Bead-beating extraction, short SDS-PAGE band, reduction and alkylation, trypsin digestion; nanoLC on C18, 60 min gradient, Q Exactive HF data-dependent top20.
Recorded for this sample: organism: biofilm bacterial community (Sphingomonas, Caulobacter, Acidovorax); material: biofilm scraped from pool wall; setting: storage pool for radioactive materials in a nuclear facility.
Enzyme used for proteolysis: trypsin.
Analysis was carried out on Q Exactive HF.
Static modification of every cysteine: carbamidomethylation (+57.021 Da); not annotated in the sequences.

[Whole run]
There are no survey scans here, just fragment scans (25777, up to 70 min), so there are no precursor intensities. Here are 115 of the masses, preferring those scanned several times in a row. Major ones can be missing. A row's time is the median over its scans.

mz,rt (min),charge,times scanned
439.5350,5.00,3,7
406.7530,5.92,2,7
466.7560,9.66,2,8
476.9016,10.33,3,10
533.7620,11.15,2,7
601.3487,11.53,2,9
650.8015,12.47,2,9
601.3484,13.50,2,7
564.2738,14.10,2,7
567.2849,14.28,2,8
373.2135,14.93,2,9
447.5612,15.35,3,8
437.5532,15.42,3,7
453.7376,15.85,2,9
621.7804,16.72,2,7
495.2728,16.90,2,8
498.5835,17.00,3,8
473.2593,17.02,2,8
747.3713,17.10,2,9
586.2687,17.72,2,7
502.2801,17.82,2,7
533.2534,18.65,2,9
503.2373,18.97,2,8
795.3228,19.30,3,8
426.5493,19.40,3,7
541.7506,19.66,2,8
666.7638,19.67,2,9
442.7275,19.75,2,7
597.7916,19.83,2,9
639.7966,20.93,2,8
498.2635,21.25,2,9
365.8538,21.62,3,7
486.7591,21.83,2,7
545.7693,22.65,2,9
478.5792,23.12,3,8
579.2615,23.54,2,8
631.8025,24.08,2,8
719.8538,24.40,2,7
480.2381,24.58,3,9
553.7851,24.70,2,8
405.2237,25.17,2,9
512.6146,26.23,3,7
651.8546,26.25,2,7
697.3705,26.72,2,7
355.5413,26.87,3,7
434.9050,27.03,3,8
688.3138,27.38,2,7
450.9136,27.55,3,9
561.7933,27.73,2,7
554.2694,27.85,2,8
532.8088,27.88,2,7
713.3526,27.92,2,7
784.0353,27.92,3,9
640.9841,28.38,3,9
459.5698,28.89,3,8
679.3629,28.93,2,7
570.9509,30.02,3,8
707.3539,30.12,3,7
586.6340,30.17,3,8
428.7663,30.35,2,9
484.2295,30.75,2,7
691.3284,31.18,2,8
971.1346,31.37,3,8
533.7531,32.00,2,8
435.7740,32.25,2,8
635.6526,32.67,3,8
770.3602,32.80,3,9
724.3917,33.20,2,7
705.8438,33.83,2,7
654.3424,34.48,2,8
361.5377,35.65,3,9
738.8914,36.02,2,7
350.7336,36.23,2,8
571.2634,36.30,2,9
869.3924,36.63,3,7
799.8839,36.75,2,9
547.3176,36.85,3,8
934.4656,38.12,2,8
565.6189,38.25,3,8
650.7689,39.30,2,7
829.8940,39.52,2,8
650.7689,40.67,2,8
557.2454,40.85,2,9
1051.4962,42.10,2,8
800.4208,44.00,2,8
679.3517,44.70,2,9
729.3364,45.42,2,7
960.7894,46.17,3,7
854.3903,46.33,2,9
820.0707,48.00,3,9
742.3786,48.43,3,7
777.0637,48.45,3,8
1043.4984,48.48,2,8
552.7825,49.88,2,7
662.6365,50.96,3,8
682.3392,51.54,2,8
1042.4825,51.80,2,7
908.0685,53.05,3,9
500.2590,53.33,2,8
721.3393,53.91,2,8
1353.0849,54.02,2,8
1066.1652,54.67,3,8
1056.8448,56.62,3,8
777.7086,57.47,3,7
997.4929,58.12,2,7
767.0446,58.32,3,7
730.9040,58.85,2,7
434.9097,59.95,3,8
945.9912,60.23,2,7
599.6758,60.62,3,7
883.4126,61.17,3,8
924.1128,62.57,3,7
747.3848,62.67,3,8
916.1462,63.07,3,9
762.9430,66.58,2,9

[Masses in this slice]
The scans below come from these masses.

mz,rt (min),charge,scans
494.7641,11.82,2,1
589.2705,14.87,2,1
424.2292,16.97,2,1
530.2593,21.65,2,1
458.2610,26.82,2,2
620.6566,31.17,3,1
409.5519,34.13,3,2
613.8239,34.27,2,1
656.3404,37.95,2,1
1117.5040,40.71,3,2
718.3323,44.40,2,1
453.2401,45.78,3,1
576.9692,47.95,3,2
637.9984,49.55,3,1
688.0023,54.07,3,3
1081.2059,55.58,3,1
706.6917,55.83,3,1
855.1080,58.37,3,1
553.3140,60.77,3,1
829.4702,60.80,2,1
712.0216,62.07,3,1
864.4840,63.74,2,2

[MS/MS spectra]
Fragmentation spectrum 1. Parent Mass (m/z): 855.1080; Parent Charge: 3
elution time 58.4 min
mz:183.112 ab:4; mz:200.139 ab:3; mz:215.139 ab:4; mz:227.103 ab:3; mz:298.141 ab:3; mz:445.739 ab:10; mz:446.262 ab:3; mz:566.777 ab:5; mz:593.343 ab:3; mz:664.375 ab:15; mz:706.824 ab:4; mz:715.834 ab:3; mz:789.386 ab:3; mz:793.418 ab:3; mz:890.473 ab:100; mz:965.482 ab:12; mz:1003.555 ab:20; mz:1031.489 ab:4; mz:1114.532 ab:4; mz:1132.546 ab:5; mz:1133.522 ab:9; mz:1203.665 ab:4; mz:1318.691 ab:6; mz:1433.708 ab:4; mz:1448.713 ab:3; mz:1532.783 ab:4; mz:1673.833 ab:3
Best hit: FREQLDNGATLDSLLPEAFATVR (prob. 90%)
Interpreted peaks: int(TL) = 215.139 | int(PE) = 227.103 | int(PEA) = 298.141 | y8^2 = 445.739 | b10^2 = 566.777 | y5 = 593.343 | y6 = 664.375 | b13-17^2 = 715.834 | b6 = 789.386 | y7 = 793.418 | y8 = 890.473 | y9 = 1003.555 | b9 = 1031.489 | b10-18 = 1114.532 | b10 = 1132.546 | y11 = 1203.665 | y12 = 1318.691 | b15 = 1673.833

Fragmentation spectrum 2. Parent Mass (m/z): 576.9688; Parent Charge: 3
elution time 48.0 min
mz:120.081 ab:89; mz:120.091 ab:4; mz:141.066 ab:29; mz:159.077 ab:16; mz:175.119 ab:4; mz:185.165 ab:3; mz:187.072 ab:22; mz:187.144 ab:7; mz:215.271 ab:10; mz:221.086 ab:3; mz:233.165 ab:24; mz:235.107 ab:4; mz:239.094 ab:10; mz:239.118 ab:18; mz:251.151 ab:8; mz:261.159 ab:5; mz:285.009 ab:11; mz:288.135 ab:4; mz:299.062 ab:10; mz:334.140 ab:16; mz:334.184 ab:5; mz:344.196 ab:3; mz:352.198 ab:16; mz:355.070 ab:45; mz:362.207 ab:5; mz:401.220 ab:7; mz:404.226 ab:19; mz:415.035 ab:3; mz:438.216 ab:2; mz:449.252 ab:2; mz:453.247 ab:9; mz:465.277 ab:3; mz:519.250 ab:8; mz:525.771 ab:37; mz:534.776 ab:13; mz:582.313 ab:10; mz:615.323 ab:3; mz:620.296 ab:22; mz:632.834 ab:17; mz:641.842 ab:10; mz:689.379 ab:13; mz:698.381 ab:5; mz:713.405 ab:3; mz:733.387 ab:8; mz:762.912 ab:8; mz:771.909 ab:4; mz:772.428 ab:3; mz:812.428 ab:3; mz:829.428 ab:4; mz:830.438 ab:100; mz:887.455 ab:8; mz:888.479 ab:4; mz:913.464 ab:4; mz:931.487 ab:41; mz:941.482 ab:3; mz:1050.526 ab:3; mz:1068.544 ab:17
Best hit: ADFITLHTPLTDQTR (prob. 99%)
Interpreted peaks: imm F = 120.081 | a2 = 159.077 | y1 = 175.119 | b2 = 187.072 | int(FI-28) = 233.165 | int(LH) = 251.151 | int(FI) = 261.159 | b3 = 334.140 | int(FIT-18) = 344.196 | int(TLH) = 352.198 | int(FIT) = 362.207 | y3 = 404.226 | int(LHTP) = 449.252 | int(TLHT) = 453.247 | y4 = 519.250 | y9-18^2 = 525.771 | y9^2 = 534.776 | y10-18^2 = 582.313 | y5 = 620.296 | y11-18^2 = 632.834 | y11^2 = 641.842 | y12-18^2 = 689.379 | y12^2 = 698.381 | y6 = 733.387 | y13-18^2 = 762.912 | y13^2 = 771.909 | y7-18 = 812.428 | y14^2 = 829.428 | y7 = 830.438 | y8-18 = 913.464 | y8 = 931.487 | y9-18 = 1050.526 | y9 = 1068.544

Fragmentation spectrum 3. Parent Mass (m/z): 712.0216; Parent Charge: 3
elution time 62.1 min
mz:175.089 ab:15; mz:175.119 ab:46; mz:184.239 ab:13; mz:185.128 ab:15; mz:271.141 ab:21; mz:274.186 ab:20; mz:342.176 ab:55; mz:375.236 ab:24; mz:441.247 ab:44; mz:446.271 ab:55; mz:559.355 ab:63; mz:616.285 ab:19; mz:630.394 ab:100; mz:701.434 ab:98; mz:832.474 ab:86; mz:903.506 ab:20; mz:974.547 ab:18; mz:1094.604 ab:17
Best hit: AAQAVQAEDFEAAMAALASLR (prob. 99%)
Interpreted peaks: y1 = 175.119 | int(AL) = 185.128 | b3 = 271.141 | b4 = 342.176 | y3 = 375.236 | b5 = 441.247 | y4 = 446.271 | y5 = 559.355 | y6 = 630.394 | y7 = 701.434 | y8 = 832.474 | y9 = 903.506 | y10 = 974.547

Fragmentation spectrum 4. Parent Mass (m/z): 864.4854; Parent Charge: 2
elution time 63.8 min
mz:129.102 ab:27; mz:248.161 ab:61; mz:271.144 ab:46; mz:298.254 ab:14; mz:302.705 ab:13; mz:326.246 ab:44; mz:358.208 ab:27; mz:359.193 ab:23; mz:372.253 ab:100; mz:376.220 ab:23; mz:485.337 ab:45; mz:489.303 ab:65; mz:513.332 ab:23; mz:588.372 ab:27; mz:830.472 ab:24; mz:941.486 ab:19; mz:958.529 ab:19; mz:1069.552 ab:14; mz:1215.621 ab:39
Best hit: no reliable match

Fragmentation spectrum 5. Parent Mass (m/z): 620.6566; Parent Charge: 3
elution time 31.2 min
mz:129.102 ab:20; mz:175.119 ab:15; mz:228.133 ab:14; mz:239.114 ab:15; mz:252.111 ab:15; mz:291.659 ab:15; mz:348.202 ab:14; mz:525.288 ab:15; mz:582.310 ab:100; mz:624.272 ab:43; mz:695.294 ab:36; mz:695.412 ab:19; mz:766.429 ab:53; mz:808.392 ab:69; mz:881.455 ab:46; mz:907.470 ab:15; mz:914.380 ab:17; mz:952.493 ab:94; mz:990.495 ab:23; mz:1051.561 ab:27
Best hit: HTAEQGALVADALGHNVR selected as M+1 (prob. 99%)
Interpreted peaks: y1 = 175.119 | b2 = 239.114 | y5^2 = 291.659 | y6^2 = 348.202 | y4 = 525.288 | y5 = 582.310 | b6 = 624.272 | y7 = 766.429 | b8 = 808.392 | y8 = 881.455 | b9 = 907.470 | y9 = 952.493 | y10 = 1051.561

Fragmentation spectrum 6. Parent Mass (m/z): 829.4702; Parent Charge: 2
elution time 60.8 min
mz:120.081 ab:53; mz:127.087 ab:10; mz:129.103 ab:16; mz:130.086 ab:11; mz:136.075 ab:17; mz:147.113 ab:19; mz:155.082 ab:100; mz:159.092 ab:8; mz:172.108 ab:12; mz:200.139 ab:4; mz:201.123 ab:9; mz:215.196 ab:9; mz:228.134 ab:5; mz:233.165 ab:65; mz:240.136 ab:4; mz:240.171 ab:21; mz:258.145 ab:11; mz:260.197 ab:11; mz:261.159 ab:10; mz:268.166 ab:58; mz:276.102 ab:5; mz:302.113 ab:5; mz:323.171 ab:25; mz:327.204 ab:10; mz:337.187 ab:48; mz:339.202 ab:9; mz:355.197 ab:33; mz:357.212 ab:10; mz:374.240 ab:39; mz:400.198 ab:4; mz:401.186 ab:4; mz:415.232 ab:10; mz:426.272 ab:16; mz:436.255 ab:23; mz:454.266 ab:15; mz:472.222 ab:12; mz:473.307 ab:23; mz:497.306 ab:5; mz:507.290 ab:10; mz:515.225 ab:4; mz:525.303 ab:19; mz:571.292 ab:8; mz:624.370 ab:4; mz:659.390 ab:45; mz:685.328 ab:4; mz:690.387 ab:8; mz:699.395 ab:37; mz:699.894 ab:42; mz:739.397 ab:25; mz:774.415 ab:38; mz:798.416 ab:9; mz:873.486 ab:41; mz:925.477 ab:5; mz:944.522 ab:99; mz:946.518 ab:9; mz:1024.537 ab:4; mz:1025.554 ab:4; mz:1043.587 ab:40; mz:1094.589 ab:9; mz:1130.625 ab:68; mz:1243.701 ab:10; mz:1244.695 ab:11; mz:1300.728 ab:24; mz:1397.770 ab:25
Best hit: FIPGLSVAVDWVNIK (prob. 99%)
Interpreted peaks: imm F = 120.081 | int(PG-28) = 127.087 | y1-18 = 129.103 | y1-17 = 130.086 | y1 = 147.113 | int(PG) = 155.082 | imm W = 159.092 | int(NI-28) = 200.139 | int(LS) = 201.123 | int(NI) = 228.134 | a2 = 233.165 | int(GLS-18) = 240.136 | int(GLS) = 258.145 | y2 = 260.197 | b2 = 261.159 | int(IPG) = 268.166 | int(DW) = 302.113 | int(VNI) = 327.204 | int(PGLS) = 355.197 | y3-17 = 357.212 | y3 = 374.240 | int(WVN) = 400.198 | int(VDW) = 401.186 | b4 = 415.232 | int(PGLSV) = 454.266 | int(AVDW) = 472.222 | y4 = 473.307 | int(DWVN) = 515.225 | int(PGLSVA) = 525.303 | y5 = 659.390 | y13-18^2 = 690.387 | y13^2 = 699.395 | y13^2+i = 699.894 | y6 = 774.415 | y7 = 873.486 | y8 = 944.522 | y9 = 1043.587 | y10 = 1130.625 | y11 = 1243.701 | y11+i = 1244.695 | y12 = 1300.728 | y13 = 1397.770

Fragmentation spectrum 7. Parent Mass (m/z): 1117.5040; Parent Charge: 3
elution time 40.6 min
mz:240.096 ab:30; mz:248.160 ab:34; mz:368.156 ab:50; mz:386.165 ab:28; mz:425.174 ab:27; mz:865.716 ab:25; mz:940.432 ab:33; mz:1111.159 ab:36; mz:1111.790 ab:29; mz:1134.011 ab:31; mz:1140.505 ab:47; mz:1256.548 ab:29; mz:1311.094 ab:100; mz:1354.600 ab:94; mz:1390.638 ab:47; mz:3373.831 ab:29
Best hit: QQQGEASPAADAGQAKQDDVVDAEFSEVDDTK selected as M+1 (prob. 40%) or Q(deam)QQGEASPAADAGQAKQDDVVDAEFSEVDDTK (prob. 15%)
Interpreted peaks, assuming the first: b2-17 = 240.096 | y2 = 248.160 | b3-17 = 368.156 | int(QGEA) = 386.165 | b4-17 = 425.174 | y8 = 940.432 | parent-18^3 = 1111.159 | y21^2 = 1134.011 | y10 = 1140.505 | y25^2 = 1311.094 | y12 = 1354.600

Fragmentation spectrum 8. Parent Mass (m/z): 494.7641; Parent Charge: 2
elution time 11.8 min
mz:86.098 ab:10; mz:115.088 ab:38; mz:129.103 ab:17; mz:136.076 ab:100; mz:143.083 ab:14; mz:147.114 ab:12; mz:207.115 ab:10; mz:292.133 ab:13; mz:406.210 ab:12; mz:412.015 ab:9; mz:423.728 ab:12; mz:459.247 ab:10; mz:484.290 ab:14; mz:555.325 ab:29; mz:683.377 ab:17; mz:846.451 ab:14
Best hit: AAYQAHLSK (prob. 99%)
Interpreted peaks: imm L/I = 86.098 | a2 = 115.088 | y1-18 = 129.103 | imm Y = 136.076 | b2 = 143.083 | y1 = 147.114 | int(YQ) = 292.133 | y7^2 = 423.728 | y8^2 = 459.247 | y4 = 484.290 | y5 = 555.325 | y6 = 683.377 | y7 = 846.451

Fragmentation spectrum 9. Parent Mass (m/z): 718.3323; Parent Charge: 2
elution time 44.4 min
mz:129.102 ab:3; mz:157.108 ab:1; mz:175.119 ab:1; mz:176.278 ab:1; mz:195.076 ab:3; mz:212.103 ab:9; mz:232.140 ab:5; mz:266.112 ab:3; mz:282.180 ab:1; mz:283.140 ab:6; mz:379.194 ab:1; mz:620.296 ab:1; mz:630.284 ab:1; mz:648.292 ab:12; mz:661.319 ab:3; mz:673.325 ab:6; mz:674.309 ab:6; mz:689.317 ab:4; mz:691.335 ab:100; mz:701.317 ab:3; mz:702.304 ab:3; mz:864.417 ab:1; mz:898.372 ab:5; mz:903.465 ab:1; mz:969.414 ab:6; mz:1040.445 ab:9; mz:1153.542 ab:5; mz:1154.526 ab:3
Best hit: NPALAAGESFMDGR (prob. 99%)
Interpreted peaks: y1-18 = 157.108 | y1 = 175.119 | b2-17 = 195.076 | b2 = 212.103 | y2 = 232.140 | b3-17 = 266.112 | int(PAL) = 282.180 | b3 = 283.140 | b4-17 = 379.194 | y13^2 = 661.319 | y8 = 898.372 | y9 = 969.414 | y10 = 1040.445 | y11 = 1153.542

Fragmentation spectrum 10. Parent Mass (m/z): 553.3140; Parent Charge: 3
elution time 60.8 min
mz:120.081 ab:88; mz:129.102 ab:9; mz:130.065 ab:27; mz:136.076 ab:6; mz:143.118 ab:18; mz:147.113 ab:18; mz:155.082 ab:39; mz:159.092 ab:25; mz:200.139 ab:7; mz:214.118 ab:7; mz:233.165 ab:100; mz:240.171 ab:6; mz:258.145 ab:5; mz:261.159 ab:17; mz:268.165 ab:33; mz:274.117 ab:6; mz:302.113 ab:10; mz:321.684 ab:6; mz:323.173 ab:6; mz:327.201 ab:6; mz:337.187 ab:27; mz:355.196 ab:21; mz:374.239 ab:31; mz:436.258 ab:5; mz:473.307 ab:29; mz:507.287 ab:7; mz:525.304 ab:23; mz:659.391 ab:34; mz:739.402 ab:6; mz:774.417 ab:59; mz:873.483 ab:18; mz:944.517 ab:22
Same neutral mass as scan 6, in a different charge state and at about the same time. The peaks in common include scan 6's b2, y1, y3, y4, y5, y6, y7 and y8.
Best hit: FIPGLSVAVDWVNIK (prob. 99%)
Interpreted peaks: imm F = 120.081 | y1-18 = 129.102 | y1 = 147.113 | int(PG) = 155.082 | imm W = 159.092 | int(VN) = 214.118 | a2 = 233.165 | int(GLS) = 258.145 | b2 = 261.159 | int(IPG) = 268.165 | int(DW-28) = 274.117 | int(DW) = 302.113 | y5-17^2 = 321.684 | int(VNI) = 327.201 | int(PGLS) = 355.196 | y3 = 374.239 | y4 = 473.307 | int(PGLSVA) = 525.304 | y5 = 659.391 | y6 = 774.417 | y7 = 873.483 | y8 = 944.517

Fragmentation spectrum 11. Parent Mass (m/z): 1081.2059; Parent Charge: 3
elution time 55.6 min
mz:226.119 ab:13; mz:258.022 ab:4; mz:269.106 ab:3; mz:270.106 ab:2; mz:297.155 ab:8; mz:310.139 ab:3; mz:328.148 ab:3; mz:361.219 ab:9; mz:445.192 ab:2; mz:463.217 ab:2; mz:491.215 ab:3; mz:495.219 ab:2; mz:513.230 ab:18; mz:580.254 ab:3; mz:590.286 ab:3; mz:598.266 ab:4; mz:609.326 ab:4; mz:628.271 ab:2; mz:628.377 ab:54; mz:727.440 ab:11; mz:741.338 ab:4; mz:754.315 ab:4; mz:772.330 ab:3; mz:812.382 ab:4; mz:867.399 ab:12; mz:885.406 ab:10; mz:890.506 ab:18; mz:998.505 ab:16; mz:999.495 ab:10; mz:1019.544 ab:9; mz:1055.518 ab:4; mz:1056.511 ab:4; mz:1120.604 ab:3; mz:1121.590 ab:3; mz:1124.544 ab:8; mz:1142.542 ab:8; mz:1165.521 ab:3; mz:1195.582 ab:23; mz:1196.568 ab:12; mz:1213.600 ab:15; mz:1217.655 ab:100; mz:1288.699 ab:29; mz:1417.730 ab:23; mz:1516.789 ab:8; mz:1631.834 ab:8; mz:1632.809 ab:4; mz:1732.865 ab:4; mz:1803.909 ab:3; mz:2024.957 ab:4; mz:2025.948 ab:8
Best hit: MHETVSSLLGSAPQATDVEAPTEYVPAVSVR (prob. 99%)
Interpreted peaks: int(PQ) = 226.119 | b2 = 269.106 | int(APQ) = 297.155 | int(PTE-18) = 310.139 | int(PTE) = 328.148 | y3 = 361.219 | int(TDVE) = 445.192 | int(PTEY) = 491.215 | int(PQATD) = 513.230 | b5-18 = 580.254 | int(PTEYV) = 590.286 | b5 = 598.266 | y11^2 = 609.326 | y6 = 628.377 | y7 = 727.440 | b7-18 = 754.315 | b7 = 772.330 | b8-18 = 867.399 | b8 = 885.406 | y8 = 890.506 | b9 = 998.505 | y9 = 1019.544 | b10 = 1055.518 | y10 = 1120.604 | b11-18 = 1124.544 | b11 = 1142.542 | b12-18 = 1195.582 | b12 = 1213.600 | y11 = 1217.655 | y12 = 1288.699 | y13 = 1417.730 | y14 = 1516.789 | y15 = 1631.834 | y16 = 1732.865 | y17 = 1803.909 | b20 = 2024.957 | b20+i = 2025.948

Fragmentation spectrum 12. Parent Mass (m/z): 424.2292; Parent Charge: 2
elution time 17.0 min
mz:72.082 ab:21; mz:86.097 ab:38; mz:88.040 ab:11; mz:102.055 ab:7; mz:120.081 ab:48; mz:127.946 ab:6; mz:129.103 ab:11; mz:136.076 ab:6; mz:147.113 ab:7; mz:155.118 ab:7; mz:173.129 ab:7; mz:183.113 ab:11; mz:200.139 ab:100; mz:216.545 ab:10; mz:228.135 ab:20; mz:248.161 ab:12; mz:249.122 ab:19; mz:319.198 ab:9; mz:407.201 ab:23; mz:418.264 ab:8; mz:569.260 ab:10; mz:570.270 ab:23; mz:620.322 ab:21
Best hit: NLSDVATK (prob. 90%)
Interpreted peaks: imm V = 72.082 | imm L/I = 86.097 | imm D = 88.040 | y1-18 = 129.103 | y1 = 147.113 | a2 = 200.139 | b2 = 228.135 | y2 = 248.161 | y3 = 319.198 | y4 = 418.264 | y6 = 620.322

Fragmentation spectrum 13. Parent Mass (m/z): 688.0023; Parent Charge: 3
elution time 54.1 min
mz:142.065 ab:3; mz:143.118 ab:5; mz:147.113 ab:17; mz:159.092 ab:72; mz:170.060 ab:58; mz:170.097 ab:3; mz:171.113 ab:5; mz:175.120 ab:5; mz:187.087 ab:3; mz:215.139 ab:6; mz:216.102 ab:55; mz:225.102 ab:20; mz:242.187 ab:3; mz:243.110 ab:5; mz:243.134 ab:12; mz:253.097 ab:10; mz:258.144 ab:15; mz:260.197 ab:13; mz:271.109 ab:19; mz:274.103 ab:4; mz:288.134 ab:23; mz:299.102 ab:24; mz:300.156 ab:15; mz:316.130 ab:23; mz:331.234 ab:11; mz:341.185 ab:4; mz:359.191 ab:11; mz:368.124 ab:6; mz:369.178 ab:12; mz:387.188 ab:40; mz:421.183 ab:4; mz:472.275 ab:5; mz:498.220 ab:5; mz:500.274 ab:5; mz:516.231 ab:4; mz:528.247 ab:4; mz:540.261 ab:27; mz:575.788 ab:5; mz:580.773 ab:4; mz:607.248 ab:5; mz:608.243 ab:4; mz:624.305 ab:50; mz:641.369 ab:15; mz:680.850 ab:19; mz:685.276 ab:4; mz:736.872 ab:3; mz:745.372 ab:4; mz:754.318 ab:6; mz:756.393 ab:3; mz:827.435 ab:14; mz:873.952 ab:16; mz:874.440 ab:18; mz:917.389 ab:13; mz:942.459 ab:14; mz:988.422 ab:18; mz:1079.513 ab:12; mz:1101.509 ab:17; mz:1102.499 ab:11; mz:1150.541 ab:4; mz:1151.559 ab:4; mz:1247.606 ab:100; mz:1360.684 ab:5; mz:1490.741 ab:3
Best hit: WESGIEIPAHDADFYALK (prob. 99%)
Interpreted peaks: int(GI-28) = 143.118 | y1 = 147.113 | imm W = 159.092 | int(GI) = 171.113 | int(IE-28) = 215.139 | y2-18 = 242.187 | int(IE) = 243.134 | int(SGI) = 258.144 | y2 = 260.197 | int(ESG) = 274.103 | a2 = 288.134 | int(GIE) = 300.156 | b2 = 316.130 | y3 = 331.234 | int(ESGI) = 387.188 | int(PAHD) = 421.183 | y9^2 = 540.261 | y10^2 = 575.788 | int(PAHDAD) = 607.248 | y11^2 = 624.305 | y5 = 641.369 | y12^2 = 680.850 | y13^2 = 745.372 | y6 = 756.393 | y7 = 827.435 | y8 = 942.459 | y9 = 1079.513 | y10 = 1150.541 | y11 = 1247.606 | y12 = 1360.684

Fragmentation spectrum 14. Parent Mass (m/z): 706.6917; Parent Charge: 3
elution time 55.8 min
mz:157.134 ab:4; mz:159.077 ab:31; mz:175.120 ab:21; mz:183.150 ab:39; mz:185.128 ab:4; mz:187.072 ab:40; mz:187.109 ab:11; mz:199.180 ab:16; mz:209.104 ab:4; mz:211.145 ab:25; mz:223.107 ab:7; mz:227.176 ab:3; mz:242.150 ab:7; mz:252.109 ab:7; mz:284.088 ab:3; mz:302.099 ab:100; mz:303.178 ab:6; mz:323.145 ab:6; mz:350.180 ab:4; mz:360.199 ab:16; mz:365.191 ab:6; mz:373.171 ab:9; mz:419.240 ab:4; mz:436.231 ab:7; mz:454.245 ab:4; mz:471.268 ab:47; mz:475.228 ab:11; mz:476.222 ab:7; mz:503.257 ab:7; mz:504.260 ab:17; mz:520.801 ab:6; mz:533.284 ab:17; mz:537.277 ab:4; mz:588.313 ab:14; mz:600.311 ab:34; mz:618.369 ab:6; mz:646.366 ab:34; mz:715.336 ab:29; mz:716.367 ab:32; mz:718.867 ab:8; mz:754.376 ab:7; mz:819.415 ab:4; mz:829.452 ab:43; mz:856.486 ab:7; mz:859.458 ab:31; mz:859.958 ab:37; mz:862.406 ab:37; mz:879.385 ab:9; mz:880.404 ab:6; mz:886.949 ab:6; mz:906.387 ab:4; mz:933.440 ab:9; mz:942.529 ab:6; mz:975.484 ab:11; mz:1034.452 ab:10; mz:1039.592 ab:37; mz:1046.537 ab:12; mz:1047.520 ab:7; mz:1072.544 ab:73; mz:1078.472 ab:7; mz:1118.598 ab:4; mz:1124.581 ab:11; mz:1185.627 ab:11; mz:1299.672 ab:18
Best hit: DADVPIAHNLPLFDEPAQR (prob. 99%)
Interpreted peaks: int(IA-28) = 157.134 | a2 = 159.077 | y1 = 175.120 | int(PI-28) = 183.150 | int(IA) = 185.128 | b2 = 187.072 | int(AH) = 209.104 | int(PI) = 211.145 | int(HN) = 252.109 | b3-18 = 284.088 | b3 = 302.099 | y2 = 303.178 | int(AHN) = 323.145 | int(HNL) = 365.191 | int(PIAH) = 419.240 | int(IAHN) = 436.231 | y4-17 = 454.245 | y4 = 471.268 | int(PIAHN) = 533.284 | y5 = 600.311 | int(PIAHNL) = 646.366 | y6 = 715.336 | y12^2 = 718.867 | y15^2 = 859.458 | y15^2+i = 859.958 | y7 = 862.406 | b9 = 933.440 | y8 = 975.484 | b10 = 1046.537 | y9 = 1072.544 | y10 = 1185.627 | y11 = 1299.672

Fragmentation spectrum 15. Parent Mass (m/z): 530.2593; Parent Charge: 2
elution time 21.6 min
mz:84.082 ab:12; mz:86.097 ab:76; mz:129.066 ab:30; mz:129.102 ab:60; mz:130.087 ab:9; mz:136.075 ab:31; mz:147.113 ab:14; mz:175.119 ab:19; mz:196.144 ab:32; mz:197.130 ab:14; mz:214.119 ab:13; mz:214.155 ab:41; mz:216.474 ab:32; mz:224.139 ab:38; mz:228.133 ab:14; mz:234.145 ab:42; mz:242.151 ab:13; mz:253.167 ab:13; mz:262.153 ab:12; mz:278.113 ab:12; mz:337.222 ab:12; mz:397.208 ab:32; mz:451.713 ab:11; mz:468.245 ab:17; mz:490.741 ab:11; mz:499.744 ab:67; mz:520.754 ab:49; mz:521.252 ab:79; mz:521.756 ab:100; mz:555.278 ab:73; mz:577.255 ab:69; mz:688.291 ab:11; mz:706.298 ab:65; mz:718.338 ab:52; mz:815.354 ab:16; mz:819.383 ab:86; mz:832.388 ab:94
Best hit: AGVNYSAYSK (prob. 99%)
Interpreted peaks: imm K-17 = 84.082 | b2 = 129.066 | y1-18 = 129.102 | y1-17 = 130.087 | imm Y = 136.075 | y1 = 147.113 | int(VN) = 214.119 | b3 = 228.133 | y2 = 234.145 | int(NY) = 278.113 | y3 = 397.208 | y4 = 468.245 | parent-18^2 = 521.252 | parent-18^2+i = 521.756 | y5 = 555.278 | y6 = 718.338 | y7-17 = 815.354 | y7 = 832.388

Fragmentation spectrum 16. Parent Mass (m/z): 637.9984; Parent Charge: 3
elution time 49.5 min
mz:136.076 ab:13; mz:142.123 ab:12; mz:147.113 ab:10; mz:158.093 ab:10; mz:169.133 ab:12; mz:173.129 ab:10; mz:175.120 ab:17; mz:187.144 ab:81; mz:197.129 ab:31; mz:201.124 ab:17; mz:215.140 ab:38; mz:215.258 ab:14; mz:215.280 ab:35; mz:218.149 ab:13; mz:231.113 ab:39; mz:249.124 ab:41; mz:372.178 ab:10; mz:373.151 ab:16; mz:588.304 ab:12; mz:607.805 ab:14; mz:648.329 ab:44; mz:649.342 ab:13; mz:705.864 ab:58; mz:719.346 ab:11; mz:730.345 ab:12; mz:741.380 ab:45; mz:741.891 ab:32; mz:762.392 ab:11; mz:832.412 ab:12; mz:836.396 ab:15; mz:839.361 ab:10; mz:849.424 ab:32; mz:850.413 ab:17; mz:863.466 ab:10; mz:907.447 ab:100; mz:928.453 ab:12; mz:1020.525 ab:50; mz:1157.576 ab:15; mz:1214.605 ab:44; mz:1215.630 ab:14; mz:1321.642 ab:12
Best hit: LTTDAPVGHIAAEQWFR (prob. 99%)
Interpreted peaks: y1-17 = 158.093 | y1 = 175.120 | a2 = 187.144 | b2-18 = 197.129 | b2 = 215.140 | y10^2 = 607.805 | y11-18^2 = 648.329 | y12^2 = 705.864 | y13^2 = 741.380 | y6 = 836.396 | y15^2 = 849.424 | y7 = 907.447 | y8 = 1020.525 | y9 = 1157.576 | y10 = 1214.605

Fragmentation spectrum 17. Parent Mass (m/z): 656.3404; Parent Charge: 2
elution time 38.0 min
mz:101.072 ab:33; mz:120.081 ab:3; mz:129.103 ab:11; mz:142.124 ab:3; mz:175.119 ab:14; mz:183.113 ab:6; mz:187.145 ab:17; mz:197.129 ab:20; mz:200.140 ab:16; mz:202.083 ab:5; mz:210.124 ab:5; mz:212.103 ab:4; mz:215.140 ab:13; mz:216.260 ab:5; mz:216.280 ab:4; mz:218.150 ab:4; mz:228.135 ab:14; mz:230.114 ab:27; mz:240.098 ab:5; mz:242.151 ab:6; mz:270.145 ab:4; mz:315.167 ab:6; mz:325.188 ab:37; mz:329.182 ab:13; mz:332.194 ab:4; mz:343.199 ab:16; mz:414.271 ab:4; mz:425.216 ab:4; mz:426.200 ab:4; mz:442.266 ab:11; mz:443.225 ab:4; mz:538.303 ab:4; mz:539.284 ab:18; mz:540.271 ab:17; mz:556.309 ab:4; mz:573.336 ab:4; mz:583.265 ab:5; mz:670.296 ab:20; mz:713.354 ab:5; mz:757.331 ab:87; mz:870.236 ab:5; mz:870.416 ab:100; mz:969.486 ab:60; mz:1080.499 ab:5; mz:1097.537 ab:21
Best hit: ITQVISSCFTR (prob. 99%)
Interpreted peaks: imm Q = 101.072 | imm F = 120.081 | y1 = 175.119 | a2 = 187.145 | b2-18 = 197.129 | int(QV-28) = 200.140 | int(TQ-18) = 212.103 | b2 = 215.140 | int(QV) = 228.135 | int(TQ) = 230.114 | b3-18 = 325.188 | int(TQV) = 329.182 | b3 = 343.199 | a4 = 414.271 | b4 = 442.266 | y9-18^2 = 540.271 | y4 = 583.265 | y5 = 670.296 | y6 = 757.331 | y7 = 870.416 | y8 = 969.486 | y9-17 = 1080.499 | y9 = 1097.537

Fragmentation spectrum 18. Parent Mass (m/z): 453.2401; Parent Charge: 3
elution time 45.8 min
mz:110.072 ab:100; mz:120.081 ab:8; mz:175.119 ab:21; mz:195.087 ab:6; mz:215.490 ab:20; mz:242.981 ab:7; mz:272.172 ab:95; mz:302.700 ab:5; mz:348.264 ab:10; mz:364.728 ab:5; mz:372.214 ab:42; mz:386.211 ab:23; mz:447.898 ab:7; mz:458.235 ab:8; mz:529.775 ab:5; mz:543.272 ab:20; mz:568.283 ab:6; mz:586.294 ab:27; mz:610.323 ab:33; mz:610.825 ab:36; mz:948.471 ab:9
Best hit: unidentified

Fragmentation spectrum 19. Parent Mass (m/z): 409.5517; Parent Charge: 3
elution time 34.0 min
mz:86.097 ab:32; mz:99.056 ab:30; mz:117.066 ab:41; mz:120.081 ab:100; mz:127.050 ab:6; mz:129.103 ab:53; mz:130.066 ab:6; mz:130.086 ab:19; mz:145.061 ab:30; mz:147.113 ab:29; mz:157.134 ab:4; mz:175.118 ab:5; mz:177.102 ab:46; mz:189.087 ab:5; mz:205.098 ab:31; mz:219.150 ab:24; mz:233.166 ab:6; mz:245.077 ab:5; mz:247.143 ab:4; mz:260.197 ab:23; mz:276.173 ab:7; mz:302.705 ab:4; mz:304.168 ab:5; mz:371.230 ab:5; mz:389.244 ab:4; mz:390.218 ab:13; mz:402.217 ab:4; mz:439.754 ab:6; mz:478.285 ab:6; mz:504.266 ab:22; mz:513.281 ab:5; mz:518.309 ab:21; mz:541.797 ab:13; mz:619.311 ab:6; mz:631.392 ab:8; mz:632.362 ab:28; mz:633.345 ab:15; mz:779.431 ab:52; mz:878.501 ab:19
Best hit: GSGFVFKDEIK (prob. 99%)
Interpreted peaks: imm L/I = 86.097 | a2 = 117.066 | imm F = 120.081 | b2-18 = 127.050 | y1-18 = 129.103 | y1-17 = 130.086 | b2 = 145.061 | y1 = 147.113 | int(GF-28) = 177.102 | int(GF) = 205.098 | int(FV-28) = 219.150 | int(DE) = 245.077 | int(FV) = 247.143 | y2 = 260.197 | int(FK) = 276.173 | int(GFV) = 304.168 | y3-18 = 371.230 | y3 = 389.244 | y6^2 = 390.218 | y7^2 = 439.754 | y4 = 504.266 | y9^2 = 541.797 | y5 = 632.362 | y6 = 779.431 | y7 = 878.501

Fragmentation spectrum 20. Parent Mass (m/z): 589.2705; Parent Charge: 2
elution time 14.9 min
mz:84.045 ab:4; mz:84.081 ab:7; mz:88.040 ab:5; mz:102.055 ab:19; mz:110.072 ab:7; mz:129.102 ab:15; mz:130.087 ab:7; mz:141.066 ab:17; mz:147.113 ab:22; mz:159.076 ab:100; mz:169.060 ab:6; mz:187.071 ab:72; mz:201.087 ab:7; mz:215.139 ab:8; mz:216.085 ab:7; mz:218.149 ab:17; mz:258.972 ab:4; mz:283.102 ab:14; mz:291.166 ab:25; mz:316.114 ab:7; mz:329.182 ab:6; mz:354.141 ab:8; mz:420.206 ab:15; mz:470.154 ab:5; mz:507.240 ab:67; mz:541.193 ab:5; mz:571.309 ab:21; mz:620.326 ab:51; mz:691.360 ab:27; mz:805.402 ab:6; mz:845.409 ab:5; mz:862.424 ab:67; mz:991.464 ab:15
Best hit: DAEGNAISEGSK (prob. 99%)
Interpreted peaks: imm E-18 = 84.045 | imm K-17 = 84.081 | a1 = 88.040 | imm E = 102.055 | y1-18 = 129.102 | y1-17 = 130.087 | y1 = 147.113 | a2 = 159.076 | b2-18 = 169.060 | b2 = 187.071 | int(AE) = 201.087 | y3 = 291.166 | b3 = 316.114 | y4 = 420.206 | b5-17 = 470.154 | y5 = 507.240 | b6-17 = 541.193 | y6 = 620.326 | y7 = 691.360 | y8 = 805.402 | y9 = 862.424 | y10 = 991.464

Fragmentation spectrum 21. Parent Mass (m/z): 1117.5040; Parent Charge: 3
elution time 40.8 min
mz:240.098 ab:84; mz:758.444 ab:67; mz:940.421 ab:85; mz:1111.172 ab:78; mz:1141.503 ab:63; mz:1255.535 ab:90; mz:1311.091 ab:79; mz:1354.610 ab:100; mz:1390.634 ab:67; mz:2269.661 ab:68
Best hit: QQQGEASPAADAGQAKQDDVVDAEFSEVDDTK selected as M+1 (prob. 60%)
Interpreted peaks: b2-17 = 240.098 | y8 = 940.421 | parent-18^3 = 1111.172 | y11 = 1255.535 | y25^2 = 1311.091 | y12 = 1354.610

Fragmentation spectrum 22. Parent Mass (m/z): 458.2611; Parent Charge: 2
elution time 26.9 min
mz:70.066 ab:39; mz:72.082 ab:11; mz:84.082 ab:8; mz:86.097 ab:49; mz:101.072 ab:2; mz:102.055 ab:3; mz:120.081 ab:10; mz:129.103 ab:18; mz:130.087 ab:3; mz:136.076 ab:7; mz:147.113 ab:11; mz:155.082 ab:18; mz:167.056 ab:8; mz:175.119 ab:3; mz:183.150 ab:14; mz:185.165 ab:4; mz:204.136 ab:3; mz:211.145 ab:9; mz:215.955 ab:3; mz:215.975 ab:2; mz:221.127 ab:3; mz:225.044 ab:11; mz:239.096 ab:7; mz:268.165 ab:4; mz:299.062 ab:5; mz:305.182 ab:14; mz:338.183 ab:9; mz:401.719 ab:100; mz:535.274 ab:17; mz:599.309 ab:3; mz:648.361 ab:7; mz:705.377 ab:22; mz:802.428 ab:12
Best hit: LPGITETGK (prob. 99%)
Interpreted peaks: imm P = 70.066 | imm K-17 = 84.082 | imm L/I = 86.097 | imm E = 102.055 | y1-18 = 129.103 | y1-17 = 130.087 | y1 = 147.113 | int(PG) = 155.082 | a2 = 183.150 | y2 = 204.136 | b2 = 211.145 | b3 = 268.165 | y3 = 305.182 | y8^2 = 401.719 | y5 = 535.274 | y6 = 648.361 | y7 = 705.377 | y8 = 802.428

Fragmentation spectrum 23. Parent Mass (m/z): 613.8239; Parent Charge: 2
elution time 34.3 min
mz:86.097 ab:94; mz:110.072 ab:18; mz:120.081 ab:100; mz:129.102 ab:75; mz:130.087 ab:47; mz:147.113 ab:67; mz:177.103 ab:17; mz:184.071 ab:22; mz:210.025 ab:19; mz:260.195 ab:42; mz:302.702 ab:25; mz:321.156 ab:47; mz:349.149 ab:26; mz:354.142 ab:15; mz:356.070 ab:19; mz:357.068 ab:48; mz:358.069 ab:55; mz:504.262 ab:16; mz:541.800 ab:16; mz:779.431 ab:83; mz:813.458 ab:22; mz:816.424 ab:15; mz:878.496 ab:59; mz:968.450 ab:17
Same neutral mass as scan 19, at another charge and at about the same time. Recurring here: that scan's y1, y2, y4, y6, y7 and y9^2.
Best hit: GSGFVFKDEIK (prob. 99%)
Interpreted peaks: imm L/I = 86.097 | imm F = 120.081 | y1-18 = 129.102 | y1-17 = 130.087 | y1 = 147.113 | b3-18 = 184.071 | y2 = 260.195 | a4 = 321.156 | b4 = 349.149 | y4 = 504.262 | y9^2 = 541.800 | y6 = 779.431 | y7 = 878.496

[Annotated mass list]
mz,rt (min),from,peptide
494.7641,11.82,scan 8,AAYQAHLSK
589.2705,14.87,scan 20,DAEGNAISEGSK
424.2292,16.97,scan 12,NLSDVATK
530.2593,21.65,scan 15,AGVNYSAYSK
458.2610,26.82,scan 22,LPGITETGK
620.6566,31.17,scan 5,HTAEQGALVADALGHNVR selected as M+1
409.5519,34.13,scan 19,GSGFVFKDEIK
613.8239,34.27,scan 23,GSGFVFKDEIK
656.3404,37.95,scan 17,ITQVISSCFTR
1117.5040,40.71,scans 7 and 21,QQQGEASPAADAGQAKQDDVVDAEFSEVDDTK selected as M+1 (uncertain)
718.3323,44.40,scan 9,NPALAAGESFMDGR
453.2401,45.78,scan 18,unassigned
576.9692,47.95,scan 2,ADFITLHTPLTDQTR
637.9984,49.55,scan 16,LTTDAPVGHIAAEQWFR
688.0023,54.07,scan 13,WESGIEIPAHDADFYALK
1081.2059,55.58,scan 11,MHETVSSLLGSAPQATDVEAPTEYVPAVSVR
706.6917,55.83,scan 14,DADVPIAHNLPLFDEPAQR
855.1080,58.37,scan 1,FREQLDNGATLDSLLPEAFATVR
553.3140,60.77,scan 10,FIPGLSVAVDWVNIK
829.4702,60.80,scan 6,FIPGLSVAVDWVNIK
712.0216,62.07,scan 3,AAQAVQAEDFEAAMAALASLR
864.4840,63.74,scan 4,unassigned